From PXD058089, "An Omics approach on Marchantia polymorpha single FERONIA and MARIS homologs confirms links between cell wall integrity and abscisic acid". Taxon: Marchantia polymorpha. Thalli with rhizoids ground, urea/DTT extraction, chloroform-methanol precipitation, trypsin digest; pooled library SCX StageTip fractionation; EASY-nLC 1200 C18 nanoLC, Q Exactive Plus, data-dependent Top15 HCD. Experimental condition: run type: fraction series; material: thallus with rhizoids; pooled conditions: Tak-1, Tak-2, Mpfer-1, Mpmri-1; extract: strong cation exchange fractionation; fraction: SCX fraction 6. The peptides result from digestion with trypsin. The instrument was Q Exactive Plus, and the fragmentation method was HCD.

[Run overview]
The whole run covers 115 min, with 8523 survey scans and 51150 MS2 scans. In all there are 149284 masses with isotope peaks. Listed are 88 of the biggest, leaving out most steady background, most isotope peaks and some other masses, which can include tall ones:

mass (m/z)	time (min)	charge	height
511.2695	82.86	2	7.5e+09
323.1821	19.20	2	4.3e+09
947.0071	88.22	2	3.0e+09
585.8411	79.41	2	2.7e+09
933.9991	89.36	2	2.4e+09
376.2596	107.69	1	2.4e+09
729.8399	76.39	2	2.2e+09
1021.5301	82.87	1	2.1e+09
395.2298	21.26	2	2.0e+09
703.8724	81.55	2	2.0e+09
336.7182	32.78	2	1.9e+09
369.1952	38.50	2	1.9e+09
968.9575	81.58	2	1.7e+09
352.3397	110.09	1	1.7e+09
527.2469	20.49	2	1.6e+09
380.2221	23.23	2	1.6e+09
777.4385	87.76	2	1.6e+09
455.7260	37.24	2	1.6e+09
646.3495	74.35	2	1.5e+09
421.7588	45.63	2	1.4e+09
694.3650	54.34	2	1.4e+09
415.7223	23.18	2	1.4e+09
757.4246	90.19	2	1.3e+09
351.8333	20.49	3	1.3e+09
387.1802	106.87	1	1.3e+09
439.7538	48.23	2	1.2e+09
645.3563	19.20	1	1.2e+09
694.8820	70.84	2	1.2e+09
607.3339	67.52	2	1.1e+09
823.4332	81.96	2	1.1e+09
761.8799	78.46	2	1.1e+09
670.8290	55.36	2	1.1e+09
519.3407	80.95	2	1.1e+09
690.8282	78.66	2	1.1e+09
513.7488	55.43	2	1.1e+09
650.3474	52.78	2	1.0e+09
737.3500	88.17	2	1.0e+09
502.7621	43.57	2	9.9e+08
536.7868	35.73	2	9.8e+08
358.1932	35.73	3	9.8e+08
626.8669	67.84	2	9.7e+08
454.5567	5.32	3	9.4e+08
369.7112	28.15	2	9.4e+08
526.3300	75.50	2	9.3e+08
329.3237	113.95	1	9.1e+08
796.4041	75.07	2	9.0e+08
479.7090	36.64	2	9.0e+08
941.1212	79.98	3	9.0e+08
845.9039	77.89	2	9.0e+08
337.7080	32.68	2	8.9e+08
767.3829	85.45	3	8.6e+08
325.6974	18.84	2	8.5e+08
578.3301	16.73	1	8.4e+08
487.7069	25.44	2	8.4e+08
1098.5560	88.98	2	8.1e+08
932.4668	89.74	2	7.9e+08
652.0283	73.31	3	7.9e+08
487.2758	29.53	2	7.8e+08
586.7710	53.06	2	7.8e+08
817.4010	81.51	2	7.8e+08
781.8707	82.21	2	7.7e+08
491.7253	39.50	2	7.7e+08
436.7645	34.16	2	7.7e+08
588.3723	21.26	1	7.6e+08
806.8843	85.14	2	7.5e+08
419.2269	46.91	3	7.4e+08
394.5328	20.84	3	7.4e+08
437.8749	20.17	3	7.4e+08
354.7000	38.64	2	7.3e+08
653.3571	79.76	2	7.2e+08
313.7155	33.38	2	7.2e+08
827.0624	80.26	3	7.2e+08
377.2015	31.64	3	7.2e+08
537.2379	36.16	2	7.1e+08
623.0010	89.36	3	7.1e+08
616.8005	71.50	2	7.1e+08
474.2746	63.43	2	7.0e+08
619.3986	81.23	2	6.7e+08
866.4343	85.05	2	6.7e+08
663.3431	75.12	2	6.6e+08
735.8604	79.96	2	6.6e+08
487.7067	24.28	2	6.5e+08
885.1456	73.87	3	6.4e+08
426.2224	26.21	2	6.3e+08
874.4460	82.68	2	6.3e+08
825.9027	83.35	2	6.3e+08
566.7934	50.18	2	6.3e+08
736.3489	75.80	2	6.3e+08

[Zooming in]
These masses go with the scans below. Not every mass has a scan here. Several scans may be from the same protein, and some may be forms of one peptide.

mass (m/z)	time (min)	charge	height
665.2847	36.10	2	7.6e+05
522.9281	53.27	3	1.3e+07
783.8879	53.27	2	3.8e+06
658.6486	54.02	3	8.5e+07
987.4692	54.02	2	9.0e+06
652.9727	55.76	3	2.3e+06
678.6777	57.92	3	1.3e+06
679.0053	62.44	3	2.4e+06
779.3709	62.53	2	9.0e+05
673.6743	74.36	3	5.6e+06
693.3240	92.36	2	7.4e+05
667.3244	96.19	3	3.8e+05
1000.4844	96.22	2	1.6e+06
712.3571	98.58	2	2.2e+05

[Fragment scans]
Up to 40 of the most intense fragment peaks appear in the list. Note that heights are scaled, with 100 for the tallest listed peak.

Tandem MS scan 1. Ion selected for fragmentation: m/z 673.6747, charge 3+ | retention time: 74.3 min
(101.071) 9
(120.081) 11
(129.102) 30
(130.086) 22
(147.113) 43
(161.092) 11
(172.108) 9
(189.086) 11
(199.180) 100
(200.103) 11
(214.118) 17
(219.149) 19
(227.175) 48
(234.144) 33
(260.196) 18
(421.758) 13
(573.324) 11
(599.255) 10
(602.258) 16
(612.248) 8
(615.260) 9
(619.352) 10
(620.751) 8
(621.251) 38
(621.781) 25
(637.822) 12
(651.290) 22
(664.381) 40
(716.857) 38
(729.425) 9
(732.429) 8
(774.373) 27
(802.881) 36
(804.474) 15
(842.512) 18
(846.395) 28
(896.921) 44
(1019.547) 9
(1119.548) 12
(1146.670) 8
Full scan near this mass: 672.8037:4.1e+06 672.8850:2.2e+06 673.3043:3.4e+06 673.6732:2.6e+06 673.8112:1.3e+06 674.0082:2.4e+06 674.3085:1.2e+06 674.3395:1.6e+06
Peak identities: 147.113 = y1 +K | 234.144 = y2 +S | 573.324 = y5 +PLE | 729.425 = y6 +R | 842.512 = y7 +I | 421.758 = y7^2+ | 637.822 = y11^2+ | 716.857 = y13^2+ +GT | 774.373 = y14^2+ +N[+0.9840] | 802.881 = y15^2+ +G | 846.395 = y16^2+ +S | 896.921 = y17^2+ +T | 227.175 = b2 +LL | 129.102 = y1-H2O | 130.086 = y1-NH3 | 199.180 = a2 | 161.092 = int TS-CO | 189.086 = int TS
Peptide: LLTSGN[+0.9840]GTGMEDIRPLESK
Reliability: confident, 99%
From: ZF-HD dimerization-type domain-containing protein (AXG93_669s1030, A0A176WCI8)

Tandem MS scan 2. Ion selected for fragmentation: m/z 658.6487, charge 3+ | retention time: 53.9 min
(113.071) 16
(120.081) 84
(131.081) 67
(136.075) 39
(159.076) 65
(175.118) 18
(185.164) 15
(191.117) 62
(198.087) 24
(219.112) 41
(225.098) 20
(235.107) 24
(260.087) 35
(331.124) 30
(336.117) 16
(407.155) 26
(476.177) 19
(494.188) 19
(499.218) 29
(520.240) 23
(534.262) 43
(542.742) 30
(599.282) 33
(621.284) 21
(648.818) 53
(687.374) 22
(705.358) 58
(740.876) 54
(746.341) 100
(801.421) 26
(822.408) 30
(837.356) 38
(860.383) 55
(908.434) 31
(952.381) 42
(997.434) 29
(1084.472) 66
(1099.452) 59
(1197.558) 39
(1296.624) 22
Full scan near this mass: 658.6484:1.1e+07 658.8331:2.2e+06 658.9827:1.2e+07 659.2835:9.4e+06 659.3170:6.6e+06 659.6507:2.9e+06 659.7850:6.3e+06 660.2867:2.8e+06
Peak identities: 175.118 = y1 +R | 534.262 = y5 | 746.341 = y7 +PD | 860.383 = y8 +N | 997.434 = y9 +H | 1084.472 = y10 +S | 542.742 = y10^2+ | 1197.558 = y11 +I | 599.282 = y11^2+ | 1296.624 = y12 +V | 648.818 = y12^2+ | 705.358 = y13^2+ +I | 740.876 = y14^2+ +A | 822.408 = y15^2+ +Y | 908.434 = y17^2+ +GD | 159.076 = b2 +AS | 331.124 = b4 +GD | 494.188 = b5 +Y | 198.087 = b3-H2O | 476.177 = b5-H2O | 131.081 = a2 | 225.098 = int SH | 235.107 = int YA | 260.087 = int SGD | 336.117 = int GDY | 407.155 = int GDYA | 136.075 = immonium Y
Peptide: ASGDYAIVISHNPDNGTSR
Reliability: confident, 99%
From: Ribosomal protein L2 C-terminal domain-containing protein (AXG93_3114s1150, A0A176WA27)
Likely interfering peptide: AFFDSETTEDR (2+), giving 219.112 = b2 | 621.284 = y5 | 837.356 = y7 | 952.381 = y8 | 1099.452 = y9

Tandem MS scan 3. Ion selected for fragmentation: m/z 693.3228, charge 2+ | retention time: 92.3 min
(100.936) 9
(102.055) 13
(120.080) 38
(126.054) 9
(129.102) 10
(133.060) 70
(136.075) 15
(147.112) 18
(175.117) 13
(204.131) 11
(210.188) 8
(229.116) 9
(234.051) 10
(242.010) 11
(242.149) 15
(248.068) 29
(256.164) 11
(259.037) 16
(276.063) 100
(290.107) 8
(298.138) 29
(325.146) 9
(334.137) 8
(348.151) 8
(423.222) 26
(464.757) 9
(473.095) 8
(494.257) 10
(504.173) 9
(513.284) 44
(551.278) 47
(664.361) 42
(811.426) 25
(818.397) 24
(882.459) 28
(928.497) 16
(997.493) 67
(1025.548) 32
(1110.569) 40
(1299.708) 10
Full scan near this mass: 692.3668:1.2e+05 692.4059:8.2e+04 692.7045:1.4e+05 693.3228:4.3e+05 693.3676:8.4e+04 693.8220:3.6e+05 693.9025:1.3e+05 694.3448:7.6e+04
Peak identities: 147.112 = y1 +K | 423.222 = y3 +FE | 494.257 = y4 +A | 551.278 = y5 +G | 664.361 = y6 +I | 811.426 = y7 +F | 882.459 = y8 +A | 997.493 = y9 +D | 1110.569 = y10 +I | 276.063 = b2 +DC[+57.0215] | 504.173 = b4 +ID | 129.102 = y1-H2O | 248.068 = a2 | 229.116 = int ID | 242.149 = int IGA | 334.137 = int DAF | 348.151 = int AFE | 102.055 = immonium E | 120.080 = immonium F
Peptide: DC[+57.0215]IDAFIGAFEK
Reliability: confident, 99%
From: Isochorismatase-like domain-containing protein (AXG93_638s1050, A0A176W514)

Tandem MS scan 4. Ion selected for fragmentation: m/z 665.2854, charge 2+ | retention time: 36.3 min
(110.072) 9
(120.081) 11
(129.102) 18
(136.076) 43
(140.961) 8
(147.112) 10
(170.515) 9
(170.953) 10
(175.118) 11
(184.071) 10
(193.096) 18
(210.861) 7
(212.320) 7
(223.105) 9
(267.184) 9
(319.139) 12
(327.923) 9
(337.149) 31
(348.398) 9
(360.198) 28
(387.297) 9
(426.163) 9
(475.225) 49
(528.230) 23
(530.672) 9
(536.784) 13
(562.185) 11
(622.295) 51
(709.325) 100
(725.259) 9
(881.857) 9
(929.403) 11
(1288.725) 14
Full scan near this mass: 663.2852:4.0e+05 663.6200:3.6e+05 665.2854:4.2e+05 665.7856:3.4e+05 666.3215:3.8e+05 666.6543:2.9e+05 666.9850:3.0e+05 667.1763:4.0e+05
Peak identities: none
Peptide: unknown

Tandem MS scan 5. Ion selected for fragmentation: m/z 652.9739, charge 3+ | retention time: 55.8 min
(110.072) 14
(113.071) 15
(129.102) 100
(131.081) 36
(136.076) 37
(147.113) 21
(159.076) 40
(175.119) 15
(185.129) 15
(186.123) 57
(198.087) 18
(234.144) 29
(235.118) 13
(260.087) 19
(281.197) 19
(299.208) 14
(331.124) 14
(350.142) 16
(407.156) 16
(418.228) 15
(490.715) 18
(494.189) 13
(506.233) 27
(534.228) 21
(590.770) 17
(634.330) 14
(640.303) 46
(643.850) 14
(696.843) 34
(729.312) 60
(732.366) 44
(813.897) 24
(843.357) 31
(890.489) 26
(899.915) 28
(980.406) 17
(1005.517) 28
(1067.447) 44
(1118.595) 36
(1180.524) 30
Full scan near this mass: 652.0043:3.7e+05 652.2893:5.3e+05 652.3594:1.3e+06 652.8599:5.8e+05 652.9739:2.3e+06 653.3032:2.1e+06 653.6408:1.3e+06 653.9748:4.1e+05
Against scan 2, this peptide measures about 17.02 Da lighter. Shared peaks include that scan's b2, b4, b5 and y1. Moved by the same mass, divided by the ion's charge: scan 2's y7 to 729.312, y8 to 843.357, y9 to 980.406, y10 to 1067.447, y10^2+ to 534.228.
Peak identities: 175.119 = y1 +R | 729.312 = y7 | 843.357 = y8 +N | 980.406 = y9 +H | 490.715 = y9^2+ | 1067.447 = y10 +S | 534.228 = y10^2+ | 1180.524 = y11 +I | 590.770 = y11^2+ | 640.303 = y12^2+ +V | 696.843 = y13^2+ +I | 732.366 = y14^2+ +A | 813.897 = y15^2+ +Y | 899.915 = y17^2+ +GD | 159.076 = b2 +AS | 331.124 = b4 +GD | 494.189 = b5 +Y | 198.087 = b3-H2O | 131.081 = a2 | 185.129 = int AI | 260.087 = int SGD | 407.156 = int GDYA | 110.072 = immonium H | 136.076 = immonium Y
Peptide: ASGDYAIVISHNPDN[-17.0265]GTSR
Reliability: leaning, 65%
From: Ribosomal protein L2 C-terminal domain-containing protein (AXG93_3114s1150, A0A176WA27), if the peptide is right

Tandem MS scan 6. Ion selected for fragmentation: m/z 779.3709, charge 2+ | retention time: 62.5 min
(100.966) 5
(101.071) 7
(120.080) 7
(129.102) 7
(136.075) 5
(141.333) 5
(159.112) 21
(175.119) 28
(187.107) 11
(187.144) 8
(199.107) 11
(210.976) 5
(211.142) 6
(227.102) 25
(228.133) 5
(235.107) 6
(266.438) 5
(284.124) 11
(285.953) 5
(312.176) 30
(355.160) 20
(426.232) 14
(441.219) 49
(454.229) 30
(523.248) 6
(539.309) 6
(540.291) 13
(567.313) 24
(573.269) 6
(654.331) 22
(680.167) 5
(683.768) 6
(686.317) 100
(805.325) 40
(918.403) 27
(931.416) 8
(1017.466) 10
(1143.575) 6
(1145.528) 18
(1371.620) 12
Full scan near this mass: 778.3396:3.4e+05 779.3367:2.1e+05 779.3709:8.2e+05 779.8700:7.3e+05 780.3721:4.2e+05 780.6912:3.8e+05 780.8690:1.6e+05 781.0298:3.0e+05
Peak identities: 175.119 = y1 +R | 312.176 = y2 +H | 441.219 = y3 +E | 540.291 = y4 +V | 654.331 = y5 +N | 805.325 = y6 +C[+47.9847] | 918.403 = y7 +I | 1017.466 = y8 +V | 1145.528 = y10 +GA | 573.269 = y10^2+ | 1371.620 = y12 +PE | 686.317 = y12^2+ | 187.107 = b2 +SV | 523.248 = b6-H2O | 159.112 = a2 | 199.107 = int PE-CO | 227.102 = int PE | 228.133 = int GAV | 284.124 = int PEG | 355.160 = int PEGA | 454.229 = int PEGAV | 567.313 = int PEGAVI
Peptide: SVPEGAVIC[+47.9847]NVEHR
Reliability: fairly confident, 90%
From: Ribosomal protein L2 C-terminal domain-containing protein (AXG93_3114s1150, A0A176WA27)

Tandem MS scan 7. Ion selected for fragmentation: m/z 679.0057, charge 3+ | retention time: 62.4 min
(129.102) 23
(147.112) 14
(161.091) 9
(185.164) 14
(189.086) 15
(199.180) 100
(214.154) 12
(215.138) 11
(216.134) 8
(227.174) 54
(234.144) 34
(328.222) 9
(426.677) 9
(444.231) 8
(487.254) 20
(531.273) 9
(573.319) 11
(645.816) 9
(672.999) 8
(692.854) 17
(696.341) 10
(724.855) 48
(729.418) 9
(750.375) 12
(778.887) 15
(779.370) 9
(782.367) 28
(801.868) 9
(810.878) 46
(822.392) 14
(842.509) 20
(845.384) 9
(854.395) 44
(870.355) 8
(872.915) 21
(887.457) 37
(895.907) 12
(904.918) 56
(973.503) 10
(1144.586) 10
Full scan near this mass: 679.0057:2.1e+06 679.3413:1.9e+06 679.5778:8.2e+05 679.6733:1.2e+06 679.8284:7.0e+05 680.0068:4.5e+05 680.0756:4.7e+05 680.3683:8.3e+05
Against scan 1, the neutral mass is about 15.99 Da heavier. Recurring here: that scan's b2, y1, y2, y5, y6 and y7. Shifted by that mass, divided by the ion's charge: scan 1's y11^2+ to 645.816, y13^2+ to 724.855, y14^2+ to 782.367, y15^2+ to 810.878, y16^2+ to 854.395.
Peak identities: 147.112 = y1 +K | 234.144 = y2 +S | 573.319 = y5 +PLE | 729.418 = y6 +R | 842.509 = y7 +I | 645.816 = y11^2+ | 696.341 = y12^2+ +T | 724.855 = y13^2+ +G | 782.367 = y14^2+ +N[+0.9840] | 810.878 = y15^2+ +G | 854.395 = y16^2+ +S | 904.918 = y17^2+ +T | 227.174 = b2 +LL | 328.222 = b3 +T | 129.102 = y1-H2O | 216.134 = y2-H2O | 692.854 = y13-CH4SO^2+ | 801.868 = y15-H2O^2+ | 822.392 = y16-CH4SO^2+ | 845.384 = y16-H2O^2+ | 872.915 = y17-CH4SO^2+ | 895.907 = y17-H2O^2+ | 199.180 = a2 | 672.999 = precursor-H2O^3+ | 161.091 = int TS-CO | 189.086 = int TS | 215.138 = int LT
Peptide: LLTSGN[+0.9840]GTGM[+15.9949]EDIRPLESK
Reliability: confident, 99%
From: ZF-HD dimerization-type domain-containing protein (AXG93_669s1030, A0A176WCI8)

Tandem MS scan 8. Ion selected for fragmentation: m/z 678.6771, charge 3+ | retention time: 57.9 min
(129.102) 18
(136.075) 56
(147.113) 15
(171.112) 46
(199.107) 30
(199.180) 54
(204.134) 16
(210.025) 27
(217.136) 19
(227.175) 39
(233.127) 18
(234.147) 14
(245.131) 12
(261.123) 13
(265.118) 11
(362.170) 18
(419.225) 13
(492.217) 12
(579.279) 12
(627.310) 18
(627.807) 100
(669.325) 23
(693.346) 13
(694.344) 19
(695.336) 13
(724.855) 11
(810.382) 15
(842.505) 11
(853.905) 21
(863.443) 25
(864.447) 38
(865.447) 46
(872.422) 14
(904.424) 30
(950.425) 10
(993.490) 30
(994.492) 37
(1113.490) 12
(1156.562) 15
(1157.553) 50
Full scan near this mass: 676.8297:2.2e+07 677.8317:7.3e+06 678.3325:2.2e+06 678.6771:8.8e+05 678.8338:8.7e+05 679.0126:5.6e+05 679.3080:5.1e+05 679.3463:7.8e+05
Against scan 7, this peptide measures about 0.99 Da lighter. The peaks in common include scan 7's b2, y1, y2, y7 and y13^2+. Moved by the same mass, divided by the ion's charge: scan 7's y15^2+ to 810.382, y16^2+ to 853.905, y17^2+ to 904.424.
Peak identities: 147.113 = y1 +K | 234.147 = y2 +S | 842.505 = y7 | 724.855 = y13^2+ | 810.382 = y15^2+ +GN | 853.905 = y16^2+ +S | 904.424 = y17^2+ +T | 227.175 = b2 +LL | 129.102 = y1-H2O | 872.422 = y17-CH4SO^2+ | 199.180 = a2
Peptide: LLTSGNGTGM[+15.9949]EDIRPLESK
Reliability: fairly confident, 90%
From: ZF-HD dimerization-type domain-containing protein (AXG93_669s1030, A0A176WCI8)

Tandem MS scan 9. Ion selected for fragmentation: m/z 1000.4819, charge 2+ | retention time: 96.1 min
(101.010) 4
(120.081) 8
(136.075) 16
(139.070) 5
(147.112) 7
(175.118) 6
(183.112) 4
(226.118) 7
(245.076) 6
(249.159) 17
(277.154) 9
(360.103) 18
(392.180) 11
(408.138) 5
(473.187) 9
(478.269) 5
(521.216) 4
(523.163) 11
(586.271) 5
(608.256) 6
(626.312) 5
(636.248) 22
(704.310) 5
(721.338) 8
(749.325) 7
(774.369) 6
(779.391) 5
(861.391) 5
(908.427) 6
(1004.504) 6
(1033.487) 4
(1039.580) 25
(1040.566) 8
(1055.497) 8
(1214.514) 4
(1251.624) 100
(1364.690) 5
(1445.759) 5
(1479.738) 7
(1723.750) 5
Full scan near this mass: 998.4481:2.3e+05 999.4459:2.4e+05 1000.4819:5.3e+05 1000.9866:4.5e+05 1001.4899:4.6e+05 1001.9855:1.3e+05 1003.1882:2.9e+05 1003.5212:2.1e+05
Peak identities: 147.112 = y1 +K | 478.269 = y4 +SML | 779.391 = y7 +TAE | 908.427 = y8 +E | 1055.497 = y9 +F | 1251.624 = y11 +PV | 626.312 = y11^2+ | 1364.690 = y12 +I | 1479.738 = y13 +D | 277.154 = b2 +LY | 392.180 = b3 +D | 521.216 = b4 +E | 636.248 = b5 +D | 749.325 = b6 +I | 249.159 = a2 | 608.256 = a5 | 721.338 = a6 | 245.076 = int DE | 360.103 = int DED | 408.138 = int YDE | 473.187 = int DEDI | 523.163 = int YDED | 120.081 = immonium F | 136.075 = immonium Y
Peptide: LYDEDIPVFETAESMLK
Reliability: confident, 99%
From: Prenylcysteine lyase domain-containing protein (AXG93_1054s1460, A0A176WMJ2)

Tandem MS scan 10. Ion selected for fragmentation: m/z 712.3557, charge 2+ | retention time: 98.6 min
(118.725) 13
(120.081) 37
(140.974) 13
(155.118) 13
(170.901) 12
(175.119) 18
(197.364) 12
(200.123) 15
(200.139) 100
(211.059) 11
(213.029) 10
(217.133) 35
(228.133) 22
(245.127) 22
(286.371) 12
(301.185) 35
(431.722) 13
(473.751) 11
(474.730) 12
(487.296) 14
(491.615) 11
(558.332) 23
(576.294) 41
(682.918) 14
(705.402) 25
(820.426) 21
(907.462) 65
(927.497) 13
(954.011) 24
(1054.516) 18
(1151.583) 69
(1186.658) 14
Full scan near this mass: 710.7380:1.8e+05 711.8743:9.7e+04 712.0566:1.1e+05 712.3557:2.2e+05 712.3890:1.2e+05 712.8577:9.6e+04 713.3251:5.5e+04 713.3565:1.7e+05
Peak identities: 175.119 = y1 +R | 487.296 = y4 +AQL | 558.332 = y5 +A | 705.402 = y6 +F | 820.426 = y7 +D | 907.462 = y8 +S | 1054.516 = y9 +F | 1151.583 = y10 +P | 576.294 = y10^2+ | 245.127 = a2 | 120.081 = immonium F
Peptide: [+42.0106]-MVPFSDFAAQLR
Reliability: confident, 99%
From: Isochorismatase-like domain-containing protein (AXG93_638s1050, A0A176W514)

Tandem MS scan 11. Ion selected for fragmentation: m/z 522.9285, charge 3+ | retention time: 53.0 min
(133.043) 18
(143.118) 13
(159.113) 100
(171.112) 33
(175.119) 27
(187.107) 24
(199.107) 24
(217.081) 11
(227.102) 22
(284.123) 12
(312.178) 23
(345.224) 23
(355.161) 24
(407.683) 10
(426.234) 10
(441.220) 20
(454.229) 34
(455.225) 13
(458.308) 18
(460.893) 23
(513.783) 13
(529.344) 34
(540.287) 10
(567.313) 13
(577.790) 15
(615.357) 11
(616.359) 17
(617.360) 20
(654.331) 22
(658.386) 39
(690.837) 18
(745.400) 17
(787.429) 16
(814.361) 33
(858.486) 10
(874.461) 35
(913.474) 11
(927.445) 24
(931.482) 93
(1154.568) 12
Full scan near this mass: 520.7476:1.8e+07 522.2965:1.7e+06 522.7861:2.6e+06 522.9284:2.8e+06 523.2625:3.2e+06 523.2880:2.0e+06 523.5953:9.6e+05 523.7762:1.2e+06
Relative to scan 6, this peptide measures about 9.04 Da heavier. Shared peaks include scan 6's b2, y1, y2, y3, y4 and y5. Moved by the same mass, divided by the ion's charge: scan 6's y6 to 814.361, y7 to 927.445, y10 to 1154.568, y10^2+ to 577.790, y12^2+ to 690.837.
Peak identities: 175.119 = y1 +R | 312.178 = y2 +H | 441.220 = y3 +E | 540.287 = y4 +V | 654.331 = y5 +N | 814.361 = y6 +C[+57.0215] | 407.683 = y6^2+ | 927.445 = y7 +I | 1154.568 = y10 +GAV | 577.790 = y10^2+ | 690.837 = y12^2+ +PE | 460.893 = y12^3+ | 187.107 = b2 +SV | 455.225 = y7-H2O^2+ | 159.113 = a2 | 284.123 = int PEG | 355.161 = int PEGA | 454.229 = int PEGAV | 567.313 = int PEGAVI | 133.043 = immonium C(cam)
Peptide: SVPEGAVIC[+57.0215]NVEHR
Reliability: confident, 99%
From: Ribosomal protein L2 C-terminal domain-containing protein (AXG93_3114s1150, A0A176WA27)
Likely interfering peptide: IGSEEALGLR (2+), giving 171.112 = b2 | 345.224 = y3 | 458.308 = y4 | 529.344 = y5 | 658.386 = y6 | 787.429 = y7 | 874.461 = y8 | 931.482 = y9

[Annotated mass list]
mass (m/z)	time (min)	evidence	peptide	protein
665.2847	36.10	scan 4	unlabelled	-
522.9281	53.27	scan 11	SVPEGAVIC[+57.0215]NVEHR	Ribosomal protein L2 C-terminal domain-containing protein (A0A176WA27)
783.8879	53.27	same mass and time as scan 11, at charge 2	SVPEGAVIC[+57.0215]NVEHR	Ribosomal protein L2 C-terminal domain-containing protein (A0A176WA27)
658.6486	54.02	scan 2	ASGDYAIVISHNPDNGTSR	Ribosomal protein L2 C-terminal domain-containing protein (A0A176WA27)
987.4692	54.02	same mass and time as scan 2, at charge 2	ASGDYAIVISHNPDNGTSR	Ribosomal protein L2 C-terminal domain-containing protein (A0A176WA27)
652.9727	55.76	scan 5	ASGDYAIVISHNPDN[-17.0265]GTSR (uncertain)	Ribosomal protein L2 C-terminal domain-containing protein (A0A176WA27), if the peptide is right
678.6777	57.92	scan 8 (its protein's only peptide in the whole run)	LLTSGNGTGM[+15.9949]EDIRPLESK	ZF-HD dimerization-type domain-containing protein (A0A176WCI8) (rests on one peptide)
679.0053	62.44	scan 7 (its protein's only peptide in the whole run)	LLTSGN[+0.9840]GTGM[+15.9949]EDIRPLESK	ZF-HD dimerization-type domain-containing protein (A0A176WCI8) (rests on one peptide)
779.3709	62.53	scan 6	SVPEGAVIC[+47.9847]NVEHR	Ribosomal protein L2 C-terminal domain-containing protein (A0A176WA27)
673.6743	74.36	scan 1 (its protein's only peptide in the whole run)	LLTSGN[+0.9840]GTGMEDIRPLESK	ZF-HD dimerization-type domain-containing protein (A0A176WCI8) (rests on one peptide)
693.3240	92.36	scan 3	DC[+57.0215]IDAFIGAFEK	Isochorismatase-like domain-containing protein (A0A176W514)
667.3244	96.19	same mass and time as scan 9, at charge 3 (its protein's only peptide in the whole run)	LYDEDIPVFETAESMLK	Prenylcysteine lyase domain-containing protein (A0A176WMJ2) (rests on one peptide)
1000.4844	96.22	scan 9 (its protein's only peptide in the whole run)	LYDEDIPVFETAESMLK	Prenylcysteine lyase domain-containing protein (A0A176WMJ2) (rests on one peptide)
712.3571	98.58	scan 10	[+42.0106]-MVPFSDFAAQLR	Isochorismatase-like domain-containing protein (A0A176W514)

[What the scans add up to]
- Scans 2, 6 and 11: 2 peptides of Ribosomal protein L2 C-terminal domain-containing protein (AXG93_3114s1150, A0A176WA27). These scans cover residues 106-119 and 129-147 of its 260 residues. Scan 5 may belong here too.
- Scans 3 and 10: 2 peptides of Isochorismatase-like domain-containing protein (AXG93_638s1050, A0A176W514). These scans cover residues 1-12 and 127-138 of its 409 residues.